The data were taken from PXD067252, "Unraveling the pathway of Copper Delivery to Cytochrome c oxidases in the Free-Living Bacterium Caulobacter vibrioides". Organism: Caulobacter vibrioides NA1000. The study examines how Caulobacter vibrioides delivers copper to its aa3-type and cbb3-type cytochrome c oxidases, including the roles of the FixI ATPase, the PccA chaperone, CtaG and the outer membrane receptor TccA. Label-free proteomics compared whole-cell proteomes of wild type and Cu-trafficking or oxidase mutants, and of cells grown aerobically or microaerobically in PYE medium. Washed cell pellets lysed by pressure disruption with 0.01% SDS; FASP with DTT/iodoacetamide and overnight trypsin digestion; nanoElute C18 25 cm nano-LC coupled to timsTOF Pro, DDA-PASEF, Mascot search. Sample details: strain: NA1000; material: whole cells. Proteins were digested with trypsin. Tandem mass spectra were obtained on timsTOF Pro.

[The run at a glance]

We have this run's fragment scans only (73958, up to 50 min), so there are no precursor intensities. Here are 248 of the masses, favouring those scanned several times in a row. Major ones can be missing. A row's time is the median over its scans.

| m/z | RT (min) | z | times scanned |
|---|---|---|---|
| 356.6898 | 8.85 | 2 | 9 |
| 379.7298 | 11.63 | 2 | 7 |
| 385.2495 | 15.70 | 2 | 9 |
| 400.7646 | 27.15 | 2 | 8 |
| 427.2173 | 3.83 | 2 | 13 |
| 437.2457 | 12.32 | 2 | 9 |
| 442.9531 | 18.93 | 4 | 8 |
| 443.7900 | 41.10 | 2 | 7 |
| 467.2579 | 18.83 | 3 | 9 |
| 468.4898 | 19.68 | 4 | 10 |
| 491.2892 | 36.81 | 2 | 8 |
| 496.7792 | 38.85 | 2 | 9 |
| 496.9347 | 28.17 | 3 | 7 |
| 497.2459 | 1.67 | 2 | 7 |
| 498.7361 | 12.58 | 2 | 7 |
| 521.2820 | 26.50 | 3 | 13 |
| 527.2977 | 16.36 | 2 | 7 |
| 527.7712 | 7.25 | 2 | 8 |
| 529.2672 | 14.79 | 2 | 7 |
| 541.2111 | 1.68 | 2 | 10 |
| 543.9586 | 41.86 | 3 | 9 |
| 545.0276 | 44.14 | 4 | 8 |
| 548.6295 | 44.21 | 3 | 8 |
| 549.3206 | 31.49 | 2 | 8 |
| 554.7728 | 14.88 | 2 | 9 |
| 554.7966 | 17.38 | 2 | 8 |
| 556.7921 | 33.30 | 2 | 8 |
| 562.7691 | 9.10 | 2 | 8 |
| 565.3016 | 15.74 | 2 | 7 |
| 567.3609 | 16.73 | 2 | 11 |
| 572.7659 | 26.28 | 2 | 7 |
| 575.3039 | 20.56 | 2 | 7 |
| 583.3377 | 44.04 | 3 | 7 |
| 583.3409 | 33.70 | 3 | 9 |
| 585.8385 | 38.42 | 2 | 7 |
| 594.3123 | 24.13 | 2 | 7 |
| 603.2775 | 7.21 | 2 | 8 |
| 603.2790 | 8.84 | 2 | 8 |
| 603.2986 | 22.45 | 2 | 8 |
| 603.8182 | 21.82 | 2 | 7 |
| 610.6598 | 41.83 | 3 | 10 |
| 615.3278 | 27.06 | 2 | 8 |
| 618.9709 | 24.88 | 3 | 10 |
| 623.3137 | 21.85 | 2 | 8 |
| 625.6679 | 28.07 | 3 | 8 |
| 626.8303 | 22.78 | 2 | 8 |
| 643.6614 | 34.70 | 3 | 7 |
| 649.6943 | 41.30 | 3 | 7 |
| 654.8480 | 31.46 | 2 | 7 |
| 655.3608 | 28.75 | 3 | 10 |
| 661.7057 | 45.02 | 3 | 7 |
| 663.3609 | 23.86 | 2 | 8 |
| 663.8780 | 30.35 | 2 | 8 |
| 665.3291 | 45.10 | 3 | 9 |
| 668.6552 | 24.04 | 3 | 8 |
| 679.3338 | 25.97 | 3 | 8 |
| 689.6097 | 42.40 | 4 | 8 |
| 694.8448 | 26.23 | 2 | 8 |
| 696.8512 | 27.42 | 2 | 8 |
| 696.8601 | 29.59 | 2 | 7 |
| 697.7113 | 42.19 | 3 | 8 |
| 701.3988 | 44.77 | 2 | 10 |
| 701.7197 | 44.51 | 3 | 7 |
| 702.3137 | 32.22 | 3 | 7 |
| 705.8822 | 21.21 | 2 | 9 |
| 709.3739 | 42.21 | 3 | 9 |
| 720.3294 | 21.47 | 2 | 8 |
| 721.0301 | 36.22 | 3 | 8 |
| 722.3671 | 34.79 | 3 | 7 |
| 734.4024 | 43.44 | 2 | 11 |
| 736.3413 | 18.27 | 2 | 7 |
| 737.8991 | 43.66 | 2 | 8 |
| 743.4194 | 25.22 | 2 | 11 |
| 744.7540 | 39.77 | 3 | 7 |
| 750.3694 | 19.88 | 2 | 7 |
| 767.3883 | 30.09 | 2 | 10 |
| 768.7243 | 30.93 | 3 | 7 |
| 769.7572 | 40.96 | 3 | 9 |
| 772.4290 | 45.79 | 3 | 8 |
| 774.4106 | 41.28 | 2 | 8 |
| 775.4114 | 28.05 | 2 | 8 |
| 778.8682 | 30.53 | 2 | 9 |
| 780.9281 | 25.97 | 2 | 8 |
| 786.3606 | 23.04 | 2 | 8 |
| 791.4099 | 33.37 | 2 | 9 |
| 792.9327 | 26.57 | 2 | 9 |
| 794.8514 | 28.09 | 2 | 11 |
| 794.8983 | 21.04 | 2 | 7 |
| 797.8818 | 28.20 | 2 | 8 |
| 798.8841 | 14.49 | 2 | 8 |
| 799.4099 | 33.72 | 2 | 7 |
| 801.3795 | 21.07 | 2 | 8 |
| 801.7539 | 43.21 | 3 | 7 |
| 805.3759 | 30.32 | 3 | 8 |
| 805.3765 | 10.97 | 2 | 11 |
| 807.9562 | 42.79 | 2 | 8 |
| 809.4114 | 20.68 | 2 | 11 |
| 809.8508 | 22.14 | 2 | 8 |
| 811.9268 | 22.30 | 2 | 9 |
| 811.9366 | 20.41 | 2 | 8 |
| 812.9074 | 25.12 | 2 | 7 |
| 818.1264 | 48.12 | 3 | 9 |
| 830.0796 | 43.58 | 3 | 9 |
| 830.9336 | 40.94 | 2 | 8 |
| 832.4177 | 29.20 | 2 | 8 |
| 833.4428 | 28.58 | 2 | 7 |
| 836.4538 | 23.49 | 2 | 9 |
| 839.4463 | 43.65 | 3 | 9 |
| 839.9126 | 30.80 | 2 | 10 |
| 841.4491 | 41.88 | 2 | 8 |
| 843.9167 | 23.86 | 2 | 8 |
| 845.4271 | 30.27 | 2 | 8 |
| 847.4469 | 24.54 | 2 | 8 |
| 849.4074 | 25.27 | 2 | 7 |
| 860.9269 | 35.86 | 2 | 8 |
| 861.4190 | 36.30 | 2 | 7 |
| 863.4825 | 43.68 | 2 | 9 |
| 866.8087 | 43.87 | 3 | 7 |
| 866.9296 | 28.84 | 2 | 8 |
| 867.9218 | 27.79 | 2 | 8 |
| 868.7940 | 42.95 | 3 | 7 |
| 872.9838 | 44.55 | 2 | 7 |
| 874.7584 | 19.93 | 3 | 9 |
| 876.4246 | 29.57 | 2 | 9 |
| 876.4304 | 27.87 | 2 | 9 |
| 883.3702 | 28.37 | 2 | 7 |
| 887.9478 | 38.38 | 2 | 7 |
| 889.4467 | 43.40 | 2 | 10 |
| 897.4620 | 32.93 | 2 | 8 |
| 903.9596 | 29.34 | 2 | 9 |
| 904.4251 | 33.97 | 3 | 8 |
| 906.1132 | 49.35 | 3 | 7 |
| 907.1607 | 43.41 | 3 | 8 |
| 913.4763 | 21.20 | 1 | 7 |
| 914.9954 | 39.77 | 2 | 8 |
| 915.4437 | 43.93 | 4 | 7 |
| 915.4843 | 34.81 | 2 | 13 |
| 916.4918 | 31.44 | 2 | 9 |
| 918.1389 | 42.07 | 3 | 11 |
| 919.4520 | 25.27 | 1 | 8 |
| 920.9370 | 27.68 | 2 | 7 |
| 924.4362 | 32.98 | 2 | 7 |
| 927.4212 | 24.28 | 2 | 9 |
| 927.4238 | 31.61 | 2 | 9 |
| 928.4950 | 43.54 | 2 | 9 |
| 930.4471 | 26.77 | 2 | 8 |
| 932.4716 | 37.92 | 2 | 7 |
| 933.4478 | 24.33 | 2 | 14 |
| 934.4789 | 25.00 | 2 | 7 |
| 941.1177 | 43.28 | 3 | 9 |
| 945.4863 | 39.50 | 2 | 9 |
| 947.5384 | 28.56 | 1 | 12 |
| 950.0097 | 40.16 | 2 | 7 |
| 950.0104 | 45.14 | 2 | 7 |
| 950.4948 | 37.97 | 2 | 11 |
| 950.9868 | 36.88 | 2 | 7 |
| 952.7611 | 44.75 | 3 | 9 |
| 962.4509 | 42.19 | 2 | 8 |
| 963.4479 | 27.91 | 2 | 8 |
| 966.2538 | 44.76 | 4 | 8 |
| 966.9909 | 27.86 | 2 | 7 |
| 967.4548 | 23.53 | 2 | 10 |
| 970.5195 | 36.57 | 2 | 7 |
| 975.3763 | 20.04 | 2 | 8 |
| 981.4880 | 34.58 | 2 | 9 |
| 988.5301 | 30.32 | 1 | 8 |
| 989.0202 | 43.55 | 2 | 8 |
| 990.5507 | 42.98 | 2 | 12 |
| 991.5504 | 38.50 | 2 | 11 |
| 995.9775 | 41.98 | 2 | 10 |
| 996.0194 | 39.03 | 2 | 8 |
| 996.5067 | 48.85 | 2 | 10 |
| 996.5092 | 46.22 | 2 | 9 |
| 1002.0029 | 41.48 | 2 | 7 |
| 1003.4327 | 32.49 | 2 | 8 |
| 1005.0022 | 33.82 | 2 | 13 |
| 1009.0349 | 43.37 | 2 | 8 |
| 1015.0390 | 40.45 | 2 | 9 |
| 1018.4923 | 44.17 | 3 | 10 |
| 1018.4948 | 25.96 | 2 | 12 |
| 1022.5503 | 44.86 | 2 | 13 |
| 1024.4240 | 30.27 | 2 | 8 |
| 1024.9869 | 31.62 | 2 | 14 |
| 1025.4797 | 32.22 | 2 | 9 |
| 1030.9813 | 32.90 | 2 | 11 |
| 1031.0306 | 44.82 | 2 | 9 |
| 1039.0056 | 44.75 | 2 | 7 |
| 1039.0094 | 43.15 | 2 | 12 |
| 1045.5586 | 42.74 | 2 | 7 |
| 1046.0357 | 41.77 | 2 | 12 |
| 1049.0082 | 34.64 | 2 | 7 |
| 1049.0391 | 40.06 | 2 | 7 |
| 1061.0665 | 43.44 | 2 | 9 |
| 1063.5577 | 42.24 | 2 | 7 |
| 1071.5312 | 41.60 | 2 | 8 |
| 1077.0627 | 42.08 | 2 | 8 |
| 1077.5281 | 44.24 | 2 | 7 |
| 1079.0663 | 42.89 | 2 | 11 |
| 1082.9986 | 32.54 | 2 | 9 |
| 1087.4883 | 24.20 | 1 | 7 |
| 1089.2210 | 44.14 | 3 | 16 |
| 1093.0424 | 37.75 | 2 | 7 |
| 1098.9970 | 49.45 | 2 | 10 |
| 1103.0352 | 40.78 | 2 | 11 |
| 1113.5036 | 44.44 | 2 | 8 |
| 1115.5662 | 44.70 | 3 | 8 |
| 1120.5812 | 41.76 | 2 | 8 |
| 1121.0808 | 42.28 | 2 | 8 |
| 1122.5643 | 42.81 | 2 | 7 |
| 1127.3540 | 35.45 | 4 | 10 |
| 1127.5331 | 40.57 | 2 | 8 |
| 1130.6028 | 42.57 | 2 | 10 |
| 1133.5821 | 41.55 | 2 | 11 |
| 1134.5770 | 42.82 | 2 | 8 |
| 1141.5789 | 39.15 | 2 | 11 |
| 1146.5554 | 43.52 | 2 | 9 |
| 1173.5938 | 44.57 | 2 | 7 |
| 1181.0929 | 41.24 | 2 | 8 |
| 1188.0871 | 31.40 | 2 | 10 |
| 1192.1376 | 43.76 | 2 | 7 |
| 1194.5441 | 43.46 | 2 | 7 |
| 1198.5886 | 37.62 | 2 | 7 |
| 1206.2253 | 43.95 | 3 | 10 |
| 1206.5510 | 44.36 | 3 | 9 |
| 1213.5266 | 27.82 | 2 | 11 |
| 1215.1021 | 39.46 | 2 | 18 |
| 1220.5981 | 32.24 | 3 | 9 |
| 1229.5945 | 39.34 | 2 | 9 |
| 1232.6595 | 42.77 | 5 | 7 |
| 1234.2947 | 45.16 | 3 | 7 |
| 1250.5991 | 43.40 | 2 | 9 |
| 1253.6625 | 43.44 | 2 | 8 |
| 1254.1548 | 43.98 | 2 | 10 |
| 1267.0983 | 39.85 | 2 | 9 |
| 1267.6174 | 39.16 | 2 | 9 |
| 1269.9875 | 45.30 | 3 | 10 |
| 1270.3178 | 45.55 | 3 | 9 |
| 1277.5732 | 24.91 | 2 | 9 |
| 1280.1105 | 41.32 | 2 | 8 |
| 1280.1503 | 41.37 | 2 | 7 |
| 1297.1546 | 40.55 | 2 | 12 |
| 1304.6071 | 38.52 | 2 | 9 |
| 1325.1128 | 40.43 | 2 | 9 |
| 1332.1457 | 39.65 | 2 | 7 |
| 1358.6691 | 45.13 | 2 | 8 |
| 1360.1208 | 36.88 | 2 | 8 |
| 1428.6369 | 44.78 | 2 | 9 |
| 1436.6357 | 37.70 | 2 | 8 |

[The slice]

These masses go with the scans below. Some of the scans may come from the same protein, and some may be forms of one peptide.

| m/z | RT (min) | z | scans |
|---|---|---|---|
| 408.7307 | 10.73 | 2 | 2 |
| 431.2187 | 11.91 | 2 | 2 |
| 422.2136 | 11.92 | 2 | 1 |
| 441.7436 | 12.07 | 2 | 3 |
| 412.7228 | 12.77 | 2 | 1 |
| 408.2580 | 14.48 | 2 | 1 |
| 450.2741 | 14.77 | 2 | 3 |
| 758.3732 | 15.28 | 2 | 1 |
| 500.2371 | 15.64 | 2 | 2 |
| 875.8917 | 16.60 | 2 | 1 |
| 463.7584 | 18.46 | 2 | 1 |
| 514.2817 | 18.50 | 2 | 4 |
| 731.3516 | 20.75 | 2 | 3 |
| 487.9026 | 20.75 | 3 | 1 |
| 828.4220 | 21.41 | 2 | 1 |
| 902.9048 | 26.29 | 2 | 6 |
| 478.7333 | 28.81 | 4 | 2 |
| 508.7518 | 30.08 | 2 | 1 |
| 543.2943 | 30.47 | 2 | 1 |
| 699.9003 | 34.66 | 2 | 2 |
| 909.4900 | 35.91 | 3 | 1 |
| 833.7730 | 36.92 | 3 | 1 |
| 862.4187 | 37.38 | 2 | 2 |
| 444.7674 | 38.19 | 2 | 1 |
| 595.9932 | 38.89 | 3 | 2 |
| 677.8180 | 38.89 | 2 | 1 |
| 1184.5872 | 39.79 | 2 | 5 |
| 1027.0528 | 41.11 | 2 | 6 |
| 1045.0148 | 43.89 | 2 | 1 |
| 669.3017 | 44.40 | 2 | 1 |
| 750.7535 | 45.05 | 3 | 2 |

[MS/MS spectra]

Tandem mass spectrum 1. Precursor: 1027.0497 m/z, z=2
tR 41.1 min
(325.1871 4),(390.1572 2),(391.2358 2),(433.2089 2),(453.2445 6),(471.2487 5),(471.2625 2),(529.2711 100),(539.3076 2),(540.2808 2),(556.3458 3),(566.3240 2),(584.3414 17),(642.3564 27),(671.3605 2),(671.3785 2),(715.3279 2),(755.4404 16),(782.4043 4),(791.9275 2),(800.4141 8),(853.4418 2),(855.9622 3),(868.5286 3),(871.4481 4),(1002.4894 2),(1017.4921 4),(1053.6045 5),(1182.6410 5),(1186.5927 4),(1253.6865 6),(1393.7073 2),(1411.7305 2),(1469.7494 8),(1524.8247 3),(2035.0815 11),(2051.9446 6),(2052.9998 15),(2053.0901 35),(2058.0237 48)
Best candidate: ALSAAGLSEAEGQLLLPEGAR
Certainty: near certain, 99%
What each peak is: [(529.2711, "y5"), (642.3564, "y6 +L"), (755.4404, "y7 +L"), (868.5286, "y8 +L"), (1053.6045, "y10 +GQ"), (1182.6410, "y11 +E"), (1253.6865, "y12 +A"), (1469.7494, "y14 +SE"), (791.9275, "y15 2+ +L"), (855.9622, "y17 2+ +AG"), (471.2625, "b6"), (584.3414, "b7 +L"), (671.3785, "b8 +S"), (800.4141, "b9 +E"), (871.4481, "b10 +A"), (1411.7305, "b15"), (1524.8247, "b16 +L"), (325.1871, "b4-H2O"), (453.2445, "b6-H2O"), (566.3240, "b7-H2O"), (782.4043, "b9-H2O"), (853.4418, "b10-H2O"), (1393.7073, "b15-H2O"), (556.3458, "a7"), (2053.0901, "p")]

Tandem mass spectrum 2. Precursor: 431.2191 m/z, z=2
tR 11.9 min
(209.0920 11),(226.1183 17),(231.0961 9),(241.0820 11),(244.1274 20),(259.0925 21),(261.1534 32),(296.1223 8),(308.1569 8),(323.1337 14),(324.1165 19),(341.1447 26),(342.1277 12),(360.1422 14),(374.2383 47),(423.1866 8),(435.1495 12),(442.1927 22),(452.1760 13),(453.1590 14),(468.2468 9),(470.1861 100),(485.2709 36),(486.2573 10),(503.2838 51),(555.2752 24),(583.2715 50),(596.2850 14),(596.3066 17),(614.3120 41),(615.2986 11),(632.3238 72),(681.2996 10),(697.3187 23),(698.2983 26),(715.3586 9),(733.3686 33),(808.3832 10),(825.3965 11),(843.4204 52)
Best candidate: QTEELNK
Certainty: near certain, 99%
What each peak is: [(261.1534, "y2 +NK"), (374.2383, "y3 +L"), (503.2838, "y4 +E"), (632.3238, "y5 +E"), (733.3686, "y6 +T"), (244.1274, "y2-NH3"), (485.2709, "y4-H2O"), (486.2573, "y4-NH3"), (614.3120, "y5-H2O"), (615.2986, "y5-NH3"), (308.1569, "y5-NH3 2+"), (715.3586, "y6-H2O"), (341.1447, "b3-H2O"), (342.1277, "b3-NH3"), (470.1861, "b4-H2O"), (583.2715, "b5-H2O"), (697.3187, "b6-H2O"), (698.2983, "b6-NH3"), (231.0961, "internal TE"), (241.0820, "internal EE-H2O"), (259.0925, "internal EE")]

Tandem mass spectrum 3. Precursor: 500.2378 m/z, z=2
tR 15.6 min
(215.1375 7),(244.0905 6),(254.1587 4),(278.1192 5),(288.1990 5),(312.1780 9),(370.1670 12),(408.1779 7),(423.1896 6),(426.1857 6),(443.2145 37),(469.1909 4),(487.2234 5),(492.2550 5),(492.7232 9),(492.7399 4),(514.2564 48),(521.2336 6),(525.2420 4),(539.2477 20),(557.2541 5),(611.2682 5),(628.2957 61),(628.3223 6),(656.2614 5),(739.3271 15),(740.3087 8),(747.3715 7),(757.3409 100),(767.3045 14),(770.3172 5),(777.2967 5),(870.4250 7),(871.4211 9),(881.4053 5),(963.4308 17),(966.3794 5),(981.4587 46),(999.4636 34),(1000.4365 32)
Best candidate: ELENAMHR
Certainty: near certain, 99%
What each peak is: [(312.1780, "y2 +HR"), (443.2145, "y3 +M"), (514.2564, "y4 +A"), (628.2957, "y5 +N"), (757.3409, "y6 +E"), (870.4250, "y7 +L"), (557.2541, "b5"), (426.1857, "y3-NH3"), (611.2682, "y5-NH3"), (739.3271, "y6-H2O"), (740.3087, "y6-NH3"), (370.1670, "y6-H2O 2+"), (469.1909, "b4-NH3"), (539.2477, "b5-H2O"), (215.1375, "a2"), (999.4636, "p"), (244.0905, "internal EN")]

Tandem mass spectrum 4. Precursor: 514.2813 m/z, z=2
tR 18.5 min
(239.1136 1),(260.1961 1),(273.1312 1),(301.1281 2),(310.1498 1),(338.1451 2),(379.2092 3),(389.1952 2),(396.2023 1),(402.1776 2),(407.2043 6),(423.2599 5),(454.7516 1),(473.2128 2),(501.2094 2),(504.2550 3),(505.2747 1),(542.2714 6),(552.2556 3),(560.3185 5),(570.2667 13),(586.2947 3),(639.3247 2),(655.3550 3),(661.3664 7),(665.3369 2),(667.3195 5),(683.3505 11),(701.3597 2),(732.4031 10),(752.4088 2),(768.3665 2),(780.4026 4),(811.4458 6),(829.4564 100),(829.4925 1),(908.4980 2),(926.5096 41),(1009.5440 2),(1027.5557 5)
Best candidate: TPPATHYLK
Certainty: near certain, 99%
What each peak is: [(260.1961, "y2 +LK"), (423.2599, "y3 +Y"), (560.3185, "y4 +H"), (661.3664, "y5 +T"), (732.4031, "y6 +A"), (829.4564, "y7 +P"), (926.5096, "y8 +P"), (768.3665, "b7"), (811.4458, "y7-H2O"), (908.4980, "y8-H2O"), (454.7516, "y8-H2O 2+"), (505.2747, "p-H2O 2+"), (1027.5557, "p"), (239.1136, "internal TH"), (301.1281, "internal HY"), (310.1498, "internal ATH"), (402.1776, "internal THY"), (407.2043, "internal PATH"), (473.2128, "internal ATHY"), (504.2550, "internal PPATH"), (570.2667, "internal PATHY"), (667.3195, "internal PPATHY"), (683.3505, "internal PATHYL")]

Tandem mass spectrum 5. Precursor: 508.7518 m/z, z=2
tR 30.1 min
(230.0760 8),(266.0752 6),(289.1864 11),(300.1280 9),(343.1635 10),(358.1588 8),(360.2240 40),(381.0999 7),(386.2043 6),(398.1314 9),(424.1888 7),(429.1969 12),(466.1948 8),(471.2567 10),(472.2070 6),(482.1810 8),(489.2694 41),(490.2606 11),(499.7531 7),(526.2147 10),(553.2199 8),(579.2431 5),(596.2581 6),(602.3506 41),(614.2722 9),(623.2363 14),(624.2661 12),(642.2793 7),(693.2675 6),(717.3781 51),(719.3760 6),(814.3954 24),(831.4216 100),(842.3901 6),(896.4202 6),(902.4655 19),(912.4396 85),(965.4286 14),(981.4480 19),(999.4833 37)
Best candidate: NANDLEAAAK
Certainty: toss-up, 50%
Other possibilities: NANDIEAAAK (toss-up, 50%)
Leucine and isoleucine cannot be told apart here.
What each peak is under the best match: [(289.1864, "y3 +AAK"), (360.2240, "y4 +A"), (489.2694, "y5 +E"), (602.3506, "y6 +L"), (717.3781, "y7 +D"), (831.4216, "y8 +N"), (902.4655, "y9 +A"), (300.1280, "b3 +NAN"), (471.2567, "y5-H2O"), (814.3954, "y8-NH3"), (398.1314, "b4-NH3"), (499.7531, "p-H2O 2+"), (230.0760, "internal ND"), (343.1635, "internal NDL"), (358.1588, "internal DLE"), (429.1969, "internal DLEA"), (472.2070, "internal NDLE")]

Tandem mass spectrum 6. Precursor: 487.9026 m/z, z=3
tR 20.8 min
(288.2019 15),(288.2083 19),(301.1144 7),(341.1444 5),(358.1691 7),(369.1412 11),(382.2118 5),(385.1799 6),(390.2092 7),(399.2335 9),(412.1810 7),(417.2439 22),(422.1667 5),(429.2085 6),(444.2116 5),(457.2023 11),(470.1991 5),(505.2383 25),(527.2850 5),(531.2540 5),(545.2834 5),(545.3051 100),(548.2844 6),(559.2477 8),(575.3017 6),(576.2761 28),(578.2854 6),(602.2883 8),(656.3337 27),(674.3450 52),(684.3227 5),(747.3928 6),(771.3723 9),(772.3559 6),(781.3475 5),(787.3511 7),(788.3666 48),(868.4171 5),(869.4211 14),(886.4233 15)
Best candidate: FKNDAPDEGAELR
Certainty: near certain, 99%
What each peak is: [(288.2019, "y2 +LR"), (417.2439, "y3 +E"), (545.3051, "y5 +GA"), (674.3450, "y6 +E"), (886.4233, "y8 +PD"), (358.1691, "y10 3+ +DA"), (390.2092, "b3 +FKN"), (505.2383, "b4 +D"), (576.2761, "b5 +A"), (399.2335, "y3-H2O"), (656.3337, "y6-H2O"), (868.4171, "y8-H2O"), (559.2477, "b5-NH3"), (548.2844, "a5"), (301.1144, "internal NDA"), (429.2085, "internal KNDA")]

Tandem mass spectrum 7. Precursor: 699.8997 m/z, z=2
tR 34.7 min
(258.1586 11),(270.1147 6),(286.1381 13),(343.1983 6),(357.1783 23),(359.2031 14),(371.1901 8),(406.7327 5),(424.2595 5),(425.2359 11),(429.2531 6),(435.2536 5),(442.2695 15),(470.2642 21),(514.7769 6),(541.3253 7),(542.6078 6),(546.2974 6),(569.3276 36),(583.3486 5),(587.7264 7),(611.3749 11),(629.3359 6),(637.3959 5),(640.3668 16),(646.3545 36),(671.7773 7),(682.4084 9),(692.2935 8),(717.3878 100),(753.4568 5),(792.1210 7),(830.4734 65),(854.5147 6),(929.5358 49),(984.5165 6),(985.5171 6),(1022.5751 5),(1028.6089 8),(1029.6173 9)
Best candidate: LAGEVVLATSVPSR
Certainty: near certain, 99%
What each peak is: [(359.2031, "y3 +PSR"), (646.3545, "y6 +TSV"), (717.3878, "y7 +A"), (830.4734, "y8 +L"), (929.5358, "y9 +V"), (1028.6089, "y10 +V"), (371.1901, "b4"), (470.2642, "b5 +V"), (569.3276, "b6 +V"), (682.4084, "b7 +L"), (753.4568, "b8 +A"), (854.5147, "b9 +T"), (629.3359, "y6-NH3"), (406.7327, "y8-H2O 2+"), (1022.5751, "b11-H2O"), (343.1983, "a4"), (286.1381, "internal GEV"), (357.1783, "internal AGEV"), (1029.6173, "y10 isotope")]

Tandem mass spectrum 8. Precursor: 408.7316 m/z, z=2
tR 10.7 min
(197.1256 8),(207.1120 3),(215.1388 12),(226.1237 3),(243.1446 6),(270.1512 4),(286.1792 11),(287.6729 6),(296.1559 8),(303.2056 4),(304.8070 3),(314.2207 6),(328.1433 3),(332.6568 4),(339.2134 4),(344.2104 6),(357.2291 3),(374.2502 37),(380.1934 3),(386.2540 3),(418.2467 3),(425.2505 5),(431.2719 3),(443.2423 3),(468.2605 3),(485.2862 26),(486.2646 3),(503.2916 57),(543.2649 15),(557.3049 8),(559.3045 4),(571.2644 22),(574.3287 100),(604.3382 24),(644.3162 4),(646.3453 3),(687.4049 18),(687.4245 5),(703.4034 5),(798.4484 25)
Best candidate: ELAEAKR
Certainty: very likely, 90%
What each peak is: [(374.2502, "y3 +AKR"), (503.2916, "y4 +E"), (574.3287, "y5 +A"), (344.2104, "y6 2+ +L"), (485.2862, "y4-H2O"), (486.2646, "y4-NH3"), (243.1446, "y4-H2O 2+"), (557.3049, "y5-NH3"), (296.1559, "b3-H2O"), (215.1388, "a2"), (286.1792, "a3")]

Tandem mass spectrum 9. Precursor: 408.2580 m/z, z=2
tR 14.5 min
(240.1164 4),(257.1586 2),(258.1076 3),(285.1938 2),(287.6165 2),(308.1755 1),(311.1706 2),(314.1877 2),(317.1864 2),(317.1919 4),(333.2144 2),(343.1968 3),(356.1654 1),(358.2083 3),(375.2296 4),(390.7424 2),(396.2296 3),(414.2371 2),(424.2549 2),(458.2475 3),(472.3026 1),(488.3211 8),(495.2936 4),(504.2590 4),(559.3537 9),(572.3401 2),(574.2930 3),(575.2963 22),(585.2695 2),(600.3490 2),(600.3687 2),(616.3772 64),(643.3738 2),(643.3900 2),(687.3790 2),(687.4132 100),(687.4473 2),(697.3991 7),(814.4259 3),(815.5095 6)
Best candidate: KAGALTVR
Certainty: near certain, 99%
What each peak is: [(375.2296, "y3 +TVR"), (488.3211, "y4 +L"), (559.3537, "y5 +A"), (616.3772, "y6 +G"), (687.4132, "y7 +A"), (257.1586, "b3 +KAG"), (358.2083, "y3-NH3"), (311.1706, "b4-NH3"), (424.2549, "b5-NH3"), (815.5095, "p"), (343.1968, "internal GALT")]

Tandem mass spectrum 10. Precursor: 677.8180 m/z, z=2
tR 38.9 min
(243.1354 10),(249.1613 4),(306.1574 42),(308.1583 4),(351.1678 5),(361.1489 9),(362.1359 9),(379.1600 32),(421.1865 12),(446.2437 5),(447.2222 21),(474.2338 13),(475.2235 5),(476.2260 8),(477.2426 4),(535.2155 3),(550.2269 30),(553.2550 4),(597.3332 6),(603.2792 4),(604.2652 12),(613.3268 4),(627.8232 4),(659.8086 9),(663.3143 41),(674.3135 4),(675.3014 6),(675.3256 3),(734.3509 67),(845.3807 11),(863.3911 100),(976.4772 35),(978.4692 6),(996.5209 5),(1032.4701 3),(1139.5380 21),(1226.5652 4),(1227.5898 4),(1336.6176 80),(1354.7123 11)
Best candidate: QSYIEALEDMR
Certainty: near certain, 99%
What each peak is: [(306.1574, "y2 +MR"), (421.1865, "y3 +D"), (550.2269, "y4 +E"), (663.3143, "y5 +L"), (734.3509, "y6 +A"), (863.3911, "y7 +E"), (976.4772, "y8 +I"), (1139.5380, "y9 +Y"), (1226.5652, "y10 +S"), (379.1600, "b3 +QSY"), (845.3807, "y7-H2O"), (361.1489, "b3-H2O"), (362.1359, "b3-NH3"), (474.2338, "b4-H2O"), (475.2235, "b4-NH3"), (603.2792, "b5-H2O"), (604.2652, "b5-NH3"), (674.3135, "b6-H2O"), (675.3014, "b6-NH3"), (351.1678, "a3"), (243.1354, "internal IE")]

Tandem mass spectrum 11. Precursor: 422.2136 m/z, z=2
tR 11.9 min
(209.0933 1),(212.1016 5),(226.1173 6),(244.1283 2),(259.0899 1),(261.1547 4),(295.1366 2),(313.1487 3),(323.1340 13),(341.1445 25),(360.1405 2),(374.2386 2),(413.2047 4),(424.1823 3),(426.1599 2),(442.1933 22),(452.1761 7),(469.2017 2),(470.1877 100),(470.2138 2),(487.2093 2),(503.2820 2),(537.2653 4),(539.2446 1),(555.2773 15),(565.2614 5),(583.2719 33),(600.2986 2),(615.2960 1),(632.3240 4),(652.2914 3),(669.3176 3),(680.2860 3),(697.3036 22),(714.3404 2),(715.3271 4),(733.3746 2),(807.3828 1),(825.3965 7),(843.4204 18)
Relative to scan 2, this peptide measures about 18.01 Da lighter. Shared peaks include scan 2's y2, y3, y4 and y5.
Best candidate: QT(-18.01)EELNK
Certainty: likely, 75%
What each peak is: [(261.1547, "y2 +NK"), (374.2386, "y3 +L"), (503.2820, "y4 +E"), (632.3240, "y5 +E"), (212.1016, "b2 +QT(-18.01)"), (341.1445, "b3 +E"), (470.1877, "b4 +E"), (583.2719, "b5 +L"), (697.3036, "b6 +N"), (244.1283, "y2-NH3"), (615.2960, "y5-NH3"), (323.1340, "b3-H2O"), (452.1761, "b4-H2O"), (565.2614, "b5-H2O"), (680.2860, "b6-NH3"), (313.1487, "a3"), (442.1933, "a4"), (555.2773, "a5"), (669.3176, "a6"), (413.2047, "p-H2O 2+"), (843.4204, "p"), (259.0899, "internal EE")]

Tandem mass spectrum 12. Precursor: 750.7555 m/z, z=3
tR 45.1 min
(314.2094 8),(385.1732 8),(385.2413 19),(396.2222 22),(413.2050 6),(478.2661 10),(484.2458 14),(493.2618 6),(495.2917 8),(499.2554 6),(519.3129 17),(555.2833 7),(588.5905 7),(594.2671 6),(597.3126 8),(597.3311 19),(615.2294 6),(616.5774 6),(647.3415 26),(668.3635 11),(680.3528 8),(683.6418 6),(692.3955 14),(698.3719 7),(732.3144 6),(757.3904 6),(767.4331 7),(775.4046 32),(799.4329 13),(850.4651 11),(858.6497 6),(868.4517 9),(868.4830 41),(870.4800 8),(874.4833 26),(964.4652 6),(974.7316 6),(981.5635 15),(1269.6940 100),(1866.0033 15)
Best candidate: TVLAPSEVAIPGLQVQEPVFR
Certainty: very likely, 90%
What each peak is: [(647.3415, "y5"), (775.4046, "y6 +Q"), (874.4833, "y7 +V"), (1269.6940, "y11"), (1866.0033, "y17"), (314.2094, "b3 +TVL"), (385.2413, "b4 +A"), (698.3719, "b7 +PSE"), (868.4830, "b9 +VA"), (981.5635, "b10 +I"), (757.3904, "y6-H2O"), (493.2618, "y8-NH3 2+"), (680.3528, "b7-H2O"), (850.4651, "b9-H2O"), (385.1732, "internal APSE"), (396.2222, "internal PGLQ"), (413.2050, "internal PSEV"), (495.2917, "internal PGLQV")]

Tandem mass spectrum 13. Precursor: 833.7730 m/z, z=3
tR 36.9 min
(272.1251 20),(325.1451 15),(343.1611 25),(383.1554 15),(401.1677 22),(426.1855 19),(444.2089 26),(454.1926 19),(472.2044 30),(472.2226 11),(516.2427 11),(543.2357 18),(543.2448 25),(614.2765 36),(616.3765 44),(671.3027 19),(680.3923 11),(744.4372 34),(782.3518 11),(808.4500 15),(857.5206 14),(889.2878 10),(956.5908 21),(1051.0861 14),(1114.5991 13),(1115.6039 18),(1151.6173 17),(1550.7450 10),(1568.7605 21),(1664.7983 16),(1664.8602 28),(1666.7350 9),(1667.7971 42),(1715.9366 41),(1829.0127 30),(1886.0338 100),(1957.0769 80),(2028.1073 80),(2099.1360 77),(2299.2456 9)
Best candidate: AEAEAAAGITDTTNQVVIGAPFKPK
Certainty: near certain, 99%
What each peak is: [(616.3765, "y5"), (744.4372, "y7 +GA"), (857.5206, "y8 +I"), (956.5908, "y9 +V"), (1715.9366, "y16"), (1829.0127, "y17 +I"), (1886.0338, "y18 +G"), (1957.0769, "y19 +A"), (2028.1073, "y20 +A"), (2099.1360, "y21 +A"), (1114.5991, "y22 2+ +E"), (2299.2456, "y23 +A"), (272.1251, "b3 +AEA"), (401.1677, "b4 +E"), (472.2044, "b5 +A"), (543.2448, "b6 +A"), (614.2765, "b7 +A"), (671.3027, "b8 +G"), (383.1554, "b4-H2O"), (454.1926, "b5-H2O"), (444.2089, "a5"), (343.1611, "internal AEAA")]

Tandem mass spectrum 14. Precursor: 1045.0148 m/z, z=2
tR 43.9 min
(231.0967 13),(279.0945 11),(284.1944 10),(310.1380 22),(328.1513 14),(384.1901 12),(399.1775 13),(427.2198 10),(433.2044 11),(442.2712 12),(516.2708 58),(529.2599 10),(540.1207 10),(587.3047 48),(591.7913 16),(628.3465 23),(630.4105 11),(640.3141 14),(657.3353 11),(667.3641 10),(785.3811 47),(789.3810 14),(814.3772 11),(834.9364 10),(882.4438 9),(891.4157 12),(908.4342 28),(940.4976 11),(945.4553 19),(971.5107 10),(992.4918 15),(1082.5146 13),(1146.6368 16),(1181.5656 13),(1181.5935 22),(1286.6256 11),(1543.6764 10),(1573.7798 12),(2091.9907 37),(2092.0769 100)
Best candidate: ILENWEPEAVASYAPETVA
Certainty: very likely, 90%
What each peak is: [(516.2708, "y5"), (587.3047, "y6 +A"), (908.4342, "y9 +ASY"), (785.3811, "b6"), (882.4438, "b7 +P"), (1082.5146, "b9 +EA"), (1181.5935, "b10 +V"), (1573.7798, "b14"), (1286.6256, "y13-H2O"), (328.1513, "internal PET"), (427.2198, "internal PETV")]

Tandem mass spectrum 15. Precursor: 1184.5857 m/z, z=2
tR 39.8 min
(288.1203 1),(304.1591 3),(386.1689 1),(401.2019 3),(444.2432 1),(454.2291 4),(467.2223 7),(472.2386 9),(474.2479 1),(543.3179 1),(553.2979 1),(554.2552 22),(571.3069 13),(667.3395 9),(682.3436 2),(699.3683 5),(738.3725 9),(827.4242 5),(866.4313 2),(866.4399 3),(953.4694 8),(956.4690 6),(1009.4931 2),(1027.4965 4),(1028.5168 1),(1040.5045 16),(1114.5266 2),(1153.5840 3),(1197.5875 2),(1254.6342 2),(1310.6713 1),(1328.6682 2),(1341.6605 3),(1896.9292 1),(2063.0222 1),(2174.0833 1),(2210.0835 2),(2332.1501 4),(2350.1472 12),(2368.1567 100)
Best candidate: SAELAVQQEASTLSSQALSYER
Certainty: near certain, 99%
What each peak is: [(304.1591, "y2 +ER"), (467.2223, "y3 +Y"), (554.2552, "y4 +S"), (667.3395, "y5 +L"), (738.3725, "y6 +A"), (866.4399, "y7 +Q"), (953.4694, "y8 +S"), (1040.5045, "y9 +S"), (1153.5840, "y10 +L"), (1254.6342, "y11 +T"), (1341.6605, "y12 +S"), (1896.9292, "y17"), (2210.0835, "y20 +ELA"), (288.1203, "b3 +SAE"), (401.2019, "b4 +L"), (472.2386, "b5 +A"), (571.3069, "b6 +V"), (699.3683, "b7 +Q"), (827.4242, "b8 +Q"), (956.4690, "b9 +E"), (1027.4965, "b10 +A"), (1114.5266, "b11 +S"), (1328.6682, "b13 +TL"), (2063.0222, "y19-H2O"), (454.2291, "b5-H2O"), (553.2979, "b6-H2O"), (682.3436, "b7-NH3"), (1009.4931, "b10-H2O"), (1197.5875, "b12-H2O"), (1310.6713, "b13-H2O"), (444.2432, "a5"), (2368.1567, "p"), (386.1689, "internal QQE")]

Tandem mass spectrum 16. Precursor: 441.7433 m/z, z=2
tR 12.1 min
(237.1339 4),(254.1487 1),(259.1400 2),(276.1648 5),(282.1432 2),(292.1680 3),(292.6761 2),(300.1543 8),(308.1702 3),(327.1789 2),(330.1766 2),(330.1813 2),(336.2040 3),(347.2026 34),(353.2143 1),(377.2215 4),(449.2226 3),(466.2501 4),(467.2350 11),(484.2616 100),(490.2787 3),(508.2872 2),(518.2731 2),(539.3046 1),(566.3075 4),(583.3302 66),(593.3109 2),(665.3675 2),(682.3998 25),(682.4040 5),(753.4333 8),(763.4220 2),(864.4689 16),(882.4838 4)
Best candidate: EAVVHATR
Certainty: near certain, 99%
What each peak is: [(276.1648, "y2 +TR"), (347.2026, "y3 +A"), (484.2616, "y4 +H"), (583.3302, "y5 +V"), (292.1680, "y5 2+"), (682.3998, "y6 +V"), (753.4333, "y7 +A"), (377.2215, "y7 2+"), (300.1543, "b3 +EAV"), (259.1400, "y2-NH3"), (330.1766, "y3-NH3"), (466.2501, "y4-H2O"), (467.2350, "y4-NH3"), (566.3075, "y5-NH3"), (665.3675, "y6-NH3"), (282.1432, "b3-H2O"), (518.2731, "b5-H2O"), (237.1339, "internal VH"), (308.1702, "internal VHA"), (336.2040, "internal VVH")]

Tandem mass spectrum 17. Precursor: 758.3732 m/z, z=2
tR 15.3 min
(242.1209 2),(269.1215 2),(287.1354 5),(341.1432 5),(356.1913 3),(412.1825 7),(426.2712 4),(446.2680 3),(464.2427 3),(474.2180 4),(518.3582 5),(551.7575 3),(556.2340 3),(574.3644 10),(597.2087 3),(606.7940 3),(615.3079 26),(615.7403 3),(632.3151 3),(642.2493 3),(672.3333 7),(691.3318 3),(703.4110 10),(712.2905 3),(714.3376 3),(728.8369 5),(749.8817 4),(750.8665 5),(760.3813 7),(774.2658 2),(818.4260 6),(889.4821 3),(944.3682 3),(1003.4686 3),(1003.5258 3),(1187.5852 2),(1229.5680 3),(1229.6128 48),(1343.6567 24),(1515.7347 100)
Best candidate: ATNPENADEGTIRK
Certainty: near certain, 99%
What each peak is: [(574.3644, "y5"), (703.4110, "y6 +E"), (818.4260, "y7 +D"), (889.4821, "y8 +A"), (1003.5258, "y9 +N"), (1229.6128, "y11 +PE"), (615.3079, "y11 2+"), (1343.6567, "y12 +N"), (672.3333, "y12 2+"), (287.1354, "b3 +ATN"), (606.7940, "y11-NH3 2+"), (714.3376, "y13-NH3 2+"), (269.1215, "b3-H2O"), (1515.7347, "p"), (341.1432, "internal NPE"), (412.1825, "internal PENA")]

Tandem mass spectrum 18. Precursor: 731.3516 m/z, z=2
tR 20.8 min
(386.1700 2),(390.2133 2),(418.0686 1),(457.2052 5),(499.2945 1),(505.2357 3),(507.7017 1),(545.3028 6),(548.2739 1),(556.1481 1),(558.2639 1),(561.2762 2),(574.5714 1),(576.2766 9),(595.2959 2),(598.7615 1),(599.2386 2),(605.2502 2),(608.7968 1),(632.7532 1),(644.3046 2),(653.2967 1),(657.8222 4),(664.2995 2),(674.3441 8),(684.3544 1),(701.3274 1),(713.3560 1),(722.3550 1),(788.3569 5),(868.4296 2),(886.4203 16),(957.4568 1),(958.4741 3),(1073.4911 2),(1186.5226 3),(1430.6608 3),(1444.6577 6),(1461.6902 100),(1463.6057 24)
Same neutral mass as scan 6, in a different charge state and at about the same time. Shared peaks include that scan's b3, b4, b5, y5, y6 and y8.
Best candidate: FKNDAPDEGAELR
Certainty: near certain, 99%
What each peak is: [(545.3028, "y5"), (674.3441, "y6 +E"), (886.4203, "y8 +PD"), (957.4568, "y9 +A"), (1186.5226, "y11 +ND"), (657.8222, "y12 2+ +K"), (390.2133, "b3 +FKN"), (505.2357, "b4 +D"), (576.2766, "b5 +A"), (788.3569, "b7 +PD"), (644.3046, "b12 2+"), (868.4296, "y8-H2O"), (558.2639, "b5-H2O"), (386.1700, "b7-NH3 2+"), (722.3550, "p-H2O 2+"), (1461.6902, "p")]

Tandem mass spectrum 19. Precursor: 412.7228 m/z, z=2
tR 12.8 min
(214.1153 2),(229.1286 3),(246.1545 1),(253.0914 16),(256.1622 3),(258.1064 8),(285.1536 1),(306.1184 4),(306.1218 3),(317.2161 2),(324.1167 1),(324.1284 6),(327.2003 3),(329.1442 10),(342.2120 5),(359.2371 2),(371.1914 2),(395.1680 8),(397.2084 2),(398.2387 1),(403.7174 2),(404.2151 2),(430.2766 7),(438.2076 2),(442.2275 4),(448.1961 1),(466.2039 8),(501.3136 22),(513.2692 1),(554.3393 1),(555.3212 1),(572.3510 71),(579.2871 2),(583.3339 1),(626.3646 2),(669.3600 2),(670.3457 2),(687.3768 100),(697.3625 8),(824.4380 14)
Best candidate: HDAAALAR
Certainty: near certain, 99%
What each peak is: [(246.1545, "y2 +AR"), (359.2371, "y3 +L"), (430.2766, "y4 +A"), (501.3136, "y5 +A"), (572.3510, "y6 +A"), (687.3768, "y7 +D"), (253.0914, "b2 +HD"), (324.1284, "b3 +A"), (395.1680, "b4 +A"), (466.2039, "b5 +A"), (579.2871, "b6 +L"), (229.1286, "y2-NH3"), (342.2120, "y3-NH3"), (555.3212, "y6-NH3"), (669.3600, "y7-H2O"), (670.3457, "y7-NH3"), (306.1184, "b3-H2O"), (448.1961, "b5-H2O"), (438.2076, "a5"), (403.7174, "p-H2O 2+"), (824.4380, "p"), (258.1064, "internal DAA"), (327.2003, "internal AAAL"), (329.1442, "internal DAAA"), (404.2151, "p-H2O 2+ isotope")]

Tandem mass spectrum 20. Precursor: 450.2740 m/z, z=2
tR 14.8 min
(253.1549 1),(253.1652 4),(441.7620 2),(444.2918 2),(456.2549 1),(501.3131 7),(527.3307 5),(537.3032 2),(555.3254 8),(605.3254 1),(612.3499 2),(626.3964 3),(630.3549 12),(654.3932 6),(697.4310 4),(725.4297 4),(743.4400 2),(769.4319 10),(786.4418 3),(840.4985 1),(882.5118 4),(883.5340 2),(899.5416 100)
Best candidate: IREGVVAR
Certainty: near certain, 99%
What each peak is: [(444.2918, "y4"), (501.3131, "y5 +G"), (630.3549, "y6 +E"), (456.2549, "b4"), (555.3254, "b5 +V"), (654.3932, "b6 +V"), (725.4297, "b7 +A"), (612.3499, "y6-H2O"), (769.4319, "y7-NH3"), (253.1652, "b2-NH3"), (527.3307, "a5"), (626.3964, "a6"), (697.4310, "a7"), (441.7620, "p-NH3 2+"), (899.5416, "p")]

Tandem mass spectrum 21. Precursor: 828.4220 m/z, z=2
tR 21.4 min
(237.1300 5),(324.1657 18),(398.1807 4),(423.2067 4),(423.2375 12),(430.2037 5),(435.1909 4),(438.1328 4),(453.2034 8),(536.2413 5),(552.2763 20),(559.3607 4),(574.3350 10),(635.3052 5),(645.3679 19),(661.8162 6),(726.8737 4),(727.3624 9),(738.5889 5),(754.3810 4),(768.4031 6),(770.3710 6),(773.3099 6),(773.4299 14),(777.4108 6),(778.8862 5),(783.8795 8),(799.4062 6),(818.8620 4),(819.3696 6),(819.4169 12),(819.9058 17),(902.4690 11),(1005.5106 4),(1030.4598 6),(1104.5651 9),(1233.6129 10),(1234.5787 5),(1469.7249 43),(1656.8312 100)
Best candidate: VSHVETTEQATNALR
Certainty: near certain, 99%
What each peak is: [(574.3350, "y5"), (645.3679, "y6 +A"), (773.4299, "y7 +Q"), (902.4690, "y8 +E"), (1104.5651, "y10 +TT"), (1233.6129, "y11 +E"), (1469.7249, "y13 +HV"), (778.8862, "y14 2+ +S"), (324.1657, "b3 +VSH"), (423.2375, "b4 +V"), (552.2763, "b5 +E"), (754.3810, "b7 +TT"), (770.3710, "y14-NH3 2+"), (635.3052, "b6-H2O"), (819.4169, "p-H2O 2+"), (819.9058, "p-NH3 2+")]

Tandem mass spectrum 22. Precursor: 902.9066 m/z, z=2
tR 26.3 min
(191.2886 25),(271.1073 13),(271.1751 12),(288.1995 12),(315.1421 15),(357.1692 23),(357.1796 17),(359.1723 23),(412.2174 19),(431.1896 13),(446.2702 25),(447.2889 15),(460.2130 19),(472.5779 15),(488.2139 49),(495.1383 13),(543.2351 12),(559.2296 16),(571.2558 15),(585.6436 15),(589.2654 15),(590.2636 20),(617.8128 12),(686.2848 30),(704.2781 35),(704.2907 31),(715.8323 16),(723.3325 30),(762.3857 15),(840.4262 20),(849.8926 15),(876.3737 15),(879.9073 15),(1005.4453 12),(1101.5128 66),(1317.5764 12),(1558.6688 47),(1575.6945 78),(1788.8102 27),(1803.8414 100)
Best candidate: EVMGATN(+0.98)PENADEGTIR
Certainty: likely, 65%
What each peak is: [(288.1995, "y2 +IR"), (446.2702, "y4 +GT"), (1101.5128, "y10"), (1317.5764, "y12 +TN(+0.98)"), (723.3325, "y14 2+ +GA"), (488.2139, "b5"), (589.2654, "b6 +T"), (704.2907, "b7 +N(+0.98)"), (271.1751, "y2-NH3"), (1558.6688, "y15-H2O"), (571.2558, "b6-H2O"), (686.2848, "b7-H2O"), (359.1723, "internal VMGA")]

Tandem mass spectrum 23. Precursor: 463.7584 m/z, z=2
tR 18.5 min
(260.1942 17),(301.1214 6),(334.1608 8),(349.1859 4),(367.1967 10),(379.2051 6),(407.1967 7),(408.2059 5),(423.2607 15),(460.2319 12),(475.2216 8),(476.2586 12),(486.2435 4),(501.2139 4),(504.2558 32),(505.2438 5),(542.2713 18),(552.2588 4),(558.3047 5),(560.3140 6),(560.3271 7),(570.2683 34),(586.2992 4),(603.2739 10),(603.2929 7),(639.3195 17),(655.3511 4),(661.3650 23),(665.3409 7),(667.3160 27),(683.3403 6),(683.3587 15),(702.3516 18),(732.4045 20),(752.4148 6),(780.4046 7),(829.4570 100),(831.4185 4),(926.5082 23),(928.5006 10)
Against scan 4, this peptide measures about 101.05 Da lighter. The peaks in common include scan 4's y2, y3, y4, y5, y6 and y7. Moved by the same mass: scan 4's b7 to 667.3160 (b6 here).
Best candidate: PPATHYLK
Certainty: near certain, 99%
What each peak is: [(260.1942, "y2 +LK"), (423.2607, "y3 +Y"), (560.3140, "y4 +H"), (661.3650, "y5 +T"), (732.4045, "y6 +A"), (829.4570, "y7 +P"), (367.1967, "b4"), (504.2558, "b5 +H"), (667.3160, "b6 +Y"), (334.1608, "b6 2+"), (780.4046, "b7 +L"), (349.1859, "b4-H2O"), (486.2435, "b5-H2O"), (476.2586, "a5"), (639.3195, "a6"), (926.5082, "p"), (570.2683, "internal PATHY")]

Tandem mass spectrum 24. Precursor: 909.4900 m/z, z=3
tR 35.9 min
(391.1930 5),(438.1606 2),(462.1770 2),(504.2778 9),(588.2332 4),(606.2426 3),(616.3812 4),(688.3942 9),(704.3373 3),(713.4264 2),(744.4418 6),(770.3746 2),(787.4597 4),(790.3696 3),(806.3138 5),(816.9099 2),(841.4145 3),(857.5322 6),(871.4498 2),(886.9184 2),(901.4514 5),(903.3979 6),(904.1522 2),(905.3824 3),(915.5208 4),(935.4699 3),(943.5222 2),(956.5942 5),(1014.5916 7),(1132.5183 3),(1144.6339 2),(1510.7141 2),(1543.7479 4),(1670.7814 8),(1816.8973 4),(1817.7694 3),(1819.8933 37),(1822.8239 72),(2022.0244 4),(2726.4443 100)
Relative to scan 13, the neutral mass is about 227.15 Da heavier. Recurring here: that scan's y5, y7, y8 and y9. Shifted by that mass: that scan's b7 to 841.4145 (b9 here).
Best candidate: ARAEAEAAAGITDTTNQVVIGAPFKPK
Certainty: very likely, 90%
What each peak is: [(616.3812, "y5"), (744.4418, "y7 +GA"), (857.5322, "y8 +I"), (956.5942, "y9 +V"), (943.5222, "y18 2+"), (770.3746, "b8"), (841.4145, "b9 +A"), (1543.7479, "b16"), (935.4699, "b19 2+ +QVV"), (2022.0244, "b21-H2O"), (2726.4443, "p")]
Probably co-isolated: STGDTGSAEVQVAILSER [z=2] - y3 391.1930, y4 504.2778, b9 806.3138, b10 905.3824, y8 915.5208, y9 1014.5916, b12 1132.5183

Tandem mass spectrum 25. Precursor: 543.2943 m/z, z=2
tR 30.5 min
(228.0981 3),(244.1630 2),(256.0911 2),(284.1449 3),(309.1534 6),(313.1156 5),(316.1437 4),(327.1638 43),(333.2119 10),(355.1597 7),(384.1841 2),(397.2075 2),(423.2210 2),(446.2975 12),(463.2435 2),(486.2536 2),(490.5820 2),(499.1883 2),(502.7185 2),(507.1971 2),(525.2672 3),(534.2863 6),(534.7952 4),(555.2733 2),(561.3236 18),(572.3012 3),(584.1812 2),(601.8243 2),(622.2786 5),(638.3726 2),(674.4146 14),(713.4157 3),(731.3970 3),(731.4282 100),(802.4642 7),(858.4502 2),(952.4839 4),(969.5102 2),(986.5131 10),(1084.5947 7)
Best candidate: no confident match

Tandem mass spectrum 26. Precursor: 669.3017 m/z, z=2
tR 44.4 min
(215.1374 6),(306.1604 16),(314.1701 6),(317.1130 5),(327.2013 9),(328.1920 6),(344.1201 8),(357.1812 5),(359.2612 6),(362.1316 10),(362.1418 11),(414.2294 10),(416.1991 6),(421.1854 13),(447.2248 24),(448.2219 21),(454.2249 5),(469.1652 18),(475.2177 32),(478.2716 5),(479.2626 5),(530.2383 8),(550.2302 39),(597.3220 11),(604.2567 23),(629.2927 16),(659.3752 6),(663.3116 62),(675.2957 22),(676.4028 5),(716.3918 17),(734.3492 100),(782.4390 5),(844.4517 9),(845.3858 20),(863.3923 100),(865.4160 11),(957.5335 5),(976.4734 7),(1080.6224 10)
Compared with scan 10, this peptide measures about 17.03 Da lighter. Shared peaks include that scan's y2, y3, y4, y5, y6, y7 and y8. Shifted by that mass: scan 10's b3 to 362.1316.
Best candidate: (-17.03)-QSYIEALEDMR
Certainty: near certain, 99%
What each peak is: [(306.1604, "y2 +MR"), (421.1854, "y3 +D"), (550.2302, "y4 +E"), (663.3116, "y5 +L"), (734.3492, "y6 +A"), (863.3923, "y7 +E"), (976.4734, "y8 +I"), (362.1316, "b3 +(-17.03)-QSY"), (475.2177, "b4 +I"), (604.2567, "b5 +E"), (675.2957, "b6 +A"), (845.3858, "y7-H2O"), (344.1201, "b3-H2O"), (447.2248, "a4"), (314.1701, "internal IEA")]

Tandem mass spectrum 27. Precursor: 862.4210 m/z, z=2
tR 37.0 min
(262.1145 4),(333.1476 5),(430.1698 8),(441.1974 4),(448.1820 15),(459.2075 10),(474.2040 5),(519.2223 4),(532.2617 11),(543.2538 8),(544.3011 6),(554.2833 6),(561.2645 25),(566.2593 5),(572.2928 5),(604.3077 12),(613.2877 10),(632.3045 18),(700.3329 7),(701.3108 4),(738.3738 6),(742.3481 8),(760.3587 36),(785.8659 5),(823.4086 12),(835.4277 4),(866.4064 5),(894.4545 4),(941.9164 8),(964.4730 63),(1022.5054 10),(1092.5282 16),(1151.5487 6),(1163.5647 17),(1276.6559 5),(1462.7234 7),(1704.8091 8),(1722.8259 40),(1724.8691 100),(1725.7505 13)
Best candidate: GGFADLAQPESAEIYR
Certainty: very likely, 90%
What each peak is: [(738.3738, "y6"), (964.4730, "y8 +PE"), (1092.5282, "y9 +Q"), (1163.5647, "y10 +A"), (1276.6559, "y11 +L"), (1462.7234, "y13 +AD"), (262.1145, "b3 +GGF"), (448.1820, "b5 +AD"), (561.2645, "b6 +L"), (632.3045, "b7 +A"), (760.3587, "b8 +Q"), (430.1698, "b5-H2O"), (543.2538, "b6-H2O"), (742.3481, "b8-H2O"), (604.3077, "a7")]

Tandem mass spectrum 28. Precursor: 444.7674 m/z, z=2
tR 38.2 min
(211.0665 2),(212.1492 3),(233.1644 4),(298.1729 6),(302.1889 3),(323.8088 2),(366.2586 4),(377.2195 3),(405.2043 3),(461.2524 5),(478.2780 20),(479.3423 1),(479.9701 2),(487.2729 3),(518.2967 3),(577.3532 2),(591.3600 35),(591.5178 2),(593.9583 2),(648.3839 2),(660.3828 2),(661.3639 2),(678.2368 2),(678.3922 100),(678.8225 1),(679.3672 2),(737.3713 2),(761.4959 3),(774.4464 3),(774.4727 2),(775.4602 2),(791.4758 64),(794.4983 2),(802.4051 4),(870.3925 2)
Best candidate: PLSLGFVR
Certainty: near certain, 99%
What each peak is: [(478.2780, "y4"), (591.3600, "y5 +L"), (678.3922, "y6 +S"), (791.4758, "y7 +L"), (298.1729, "b3 +PLS"), (461.2524, "y4-NH3"), (660.3828, "y6-H2O"), (661.3639, "y6-NH3"), (774.4464, "y7-NH3")]

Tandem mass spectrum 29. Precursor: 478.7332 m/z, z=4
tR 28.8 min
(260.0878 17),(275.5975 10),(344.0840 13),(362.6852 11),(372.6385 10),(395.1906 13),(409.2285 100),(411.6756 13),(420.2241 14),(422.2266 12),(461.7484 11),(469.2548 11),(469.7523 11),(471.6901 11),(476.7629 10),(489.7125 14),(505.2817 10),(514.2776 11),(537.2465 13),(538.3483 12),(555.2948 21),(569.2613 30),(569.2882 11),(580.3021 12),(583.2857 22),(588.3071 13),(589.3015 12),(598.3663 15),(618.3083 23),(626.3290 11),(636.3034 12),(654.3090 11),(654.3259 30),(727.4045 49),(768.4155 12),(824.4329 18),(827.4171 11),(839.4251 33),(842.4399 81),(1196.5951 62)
Best candidate: GKDDRPVALEDFC(+57.02)PHR
Certainty: very likely, 90%
What each peak is: [(409.2285, "y3 +PHR"), (569.2613, "y4 +C(+57.02)"), (537.2465, "y8 2+"), (839.4251, "b8"), (420.2241, "b8 2+"), (476.7629, "b9 2+ +L"), (1196.5951, "b11 +ED"), (471.6901, "y7-H2O 2+")]

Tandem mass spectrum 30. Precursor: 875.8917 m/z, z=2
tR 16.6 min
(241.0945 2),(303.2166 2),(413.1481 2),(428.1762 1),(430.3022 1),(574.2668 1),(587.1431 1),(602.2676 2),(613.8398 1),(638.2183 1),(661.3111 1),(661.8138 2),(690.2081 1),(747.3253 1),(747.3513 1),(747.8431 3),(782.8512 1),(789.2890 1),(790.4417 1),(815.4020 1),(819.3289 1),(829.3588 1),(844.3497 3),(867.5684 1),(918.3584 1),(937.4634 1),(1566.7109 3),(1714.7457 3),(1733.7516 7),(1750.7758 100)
Best candidate: WAGDTATDENHYSKR
Certainty: very likely, 90%
What each peak is: [(303.2166, "y2 +KR"), (661.3111, "y11 2+"), (747.3253, "y13 2+ +GD"), (782.8512, "y14 2+ +A"), (602.2676, "b6"), (574.2668, "a6"), (1750.7758, "p")]

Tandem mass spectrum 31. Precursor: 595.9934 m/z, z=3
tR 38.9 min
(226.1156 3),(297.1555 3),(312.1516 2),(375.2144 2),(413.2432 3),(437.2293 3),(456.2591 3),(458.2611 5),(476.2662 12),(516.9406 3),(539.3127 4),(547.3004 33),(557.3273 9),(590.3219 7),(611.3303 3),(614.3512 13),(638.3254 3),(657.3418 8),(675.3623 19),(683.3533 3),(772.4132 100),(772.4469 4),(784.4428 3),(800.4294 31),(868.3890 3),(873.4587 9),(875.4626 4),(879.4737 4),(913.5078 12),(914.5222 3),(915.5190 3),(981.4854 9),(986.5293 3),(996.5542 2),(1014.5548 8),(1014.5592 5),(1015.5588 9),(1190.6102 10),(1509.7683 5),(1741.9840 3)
Best candidate: KETVVGWLTPQAGMIR
Certainty: near certain, 99%
What each peak is: [(476.2662, "y4"), (547.3004, "y5 +A"), (675.3623, "y6 +Q"), (772.4132, "y7 +P"), (873.4587, "y8 +T"), (437.2293, "y8 2+"), (986.5293, "y9 +L"), (458.2611, "b4"), (557.3273, "b5 +V"), (614.3512, "b6 +G"), (800.4294, "b7 +W"), (913.5078, "b8 +L"), (1014.5592, "b9 +T"), (539.3127, "b5-H2O"), (996.5542, "b9-H2O"), (611.3303, "b11-H2O 2+"), (590.3219, "p-NH3 3+"), (297.1555, "internal PQA"), (456.2591, "internal VGWL")]

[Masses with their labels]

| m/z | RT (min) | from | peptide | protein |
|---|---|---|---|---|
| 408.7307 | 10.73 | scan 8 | ELAEAKR | cdzB |
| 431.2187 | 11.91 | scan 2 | QTEELNK | - |
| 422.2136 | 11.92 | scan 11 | QT(-18.01)EELNK (uncertain) | - |
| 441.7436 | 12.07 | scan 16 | EAVVHATR | cdzB |
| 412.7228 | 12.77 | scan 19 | HDAAALAR | Ubiquinone biosynthesis protein COQ9 (A0A0H3CD66) |
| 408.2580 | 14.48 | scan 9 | KAGALTVR | rodZ |
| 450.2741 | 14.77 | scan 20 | IREGVVAR | Ubiquinone biosynthesis protein COQ9 (A0A0H3CD66) |
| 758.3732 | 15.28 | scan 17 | ATNPENADEGTIRK | ndk |
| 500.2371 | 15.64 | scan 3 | ELENAMHR | flbD |
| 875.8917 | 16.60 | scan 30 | WAGDTATDENHYSKR | Ubiquinone biosynthesis protein COQ9 (A0A0H3CD66) |
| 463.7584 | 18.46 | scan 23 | PPATHYLK | rplK |
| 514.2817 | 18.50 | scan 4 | TPPATHYLK | rplK |
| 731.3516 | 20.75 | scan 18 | FKNDAPDEGAELR | rodZ |
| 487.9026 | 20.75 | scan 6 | FKNDAPDEGAELR | rodZ |
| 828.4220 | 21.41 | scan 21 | VSHVETTEQATNALR | flbD |
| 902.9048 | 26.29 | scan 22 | EVMGATN(+0.98)PENADEGTIR (uncertain) | ndk, if the peptide is right |
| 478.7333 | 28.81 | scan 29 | GKDDRPVALEDFC(+57.02)PHR | vanA |
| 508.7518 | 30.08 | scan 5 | NANDLEAAAK (I or L uncertain) | rplK |
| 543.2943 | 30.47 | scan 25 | unknown | - |
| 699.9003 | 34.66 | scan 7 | LAGEVVLATSVPSR | cdzB |
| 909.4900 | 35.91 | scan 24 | ARAEAEAAAGITDTTNQVVIGAPFKPK | rodZ |
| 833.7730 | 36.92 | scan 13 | AEAEAAAGITDTTNQVVIGAPFKPK | rodZ |
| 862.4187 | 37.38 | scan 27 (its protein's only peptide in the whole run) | GGFADLAQPESAEIYR | Glycosyltransferase (A0A0H3C4M0) (rests on one peptide) |
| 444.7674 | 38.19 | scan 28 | PLSLGFVR | vanA |
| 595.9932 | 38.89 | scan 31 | KETVVGWLTPQAGMIR | cdzB |
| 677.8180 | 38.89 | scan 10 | QSYIEALEDMR | rodZ |
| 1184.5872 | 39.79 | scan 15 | SAELAVQQEASTLSSQALSYER | cdzB |
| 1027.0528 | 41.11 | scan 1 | ALSAAGLSEAEGQLLLPEGAR | Ubiquinone biosynthesis protein COQ9 (A0A0H3CD66) |
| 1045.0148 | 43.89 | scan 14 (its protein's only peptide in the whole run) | ILENWEPEAVASYAPETVA | MarR-family transcriptional regulator (A0A0H3CD65) (rests on one peptide) |
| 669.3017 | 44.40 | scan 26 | (-17.03)-QSYIEALEDMR | rodZ |
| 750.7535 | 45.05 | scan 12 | TVLAPSEVAIPGLQVQEPVFR | cdzB |

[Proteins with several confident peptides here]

- Scans 1, 19, 20 and 30: 4 peptides of Ubiquinone biosynthesis protein COQ9 (CCNA_03405, A0A0H3CD66). These scans cover residues 48-68, 78-85, 100-107 and 148-162 of its 225 residues.
- Scans 3 and 21: 2 peptides of Transcriptional regulatory protein FlbD (flbD, P17899). These scans cover residues 27-41 and 339-346 of its 455 residues.
- Scans 4, 5 and 23: 3 peptides of Large ribosomal subunit protein uL11 (rplK, B8H0P4). These scans cover residues 73-81 and 118-127 of its 143 residues.
- Scans 6, 9, 10, 13, 18, 24 and 26: 5 peptides of Helix-turn-helix DNA-binding protein RodZ (rodZ, A0A0H3C4V7). These scans cover residues 63-73, 105-117, 226-252 and 272-279 of its 354 residues.
- Scans 7, 8, 12, 15, 16 and 31: 6 peptides of Type I secretion protein CdzB, adaptor (cdzB, A0A0H3C5E3). These scans cover residues 8-15, 17-30, 55-70, 153-159, 197-218 and 343-363 of its 413 residues.
- Scans 28 and 29: 2 peptides of Vanillate demethylase oxygenase subunit A vanA (vanA, A0A0H3CAL1). These scans cover residues 45-60 and 63-70 of its 358 residues.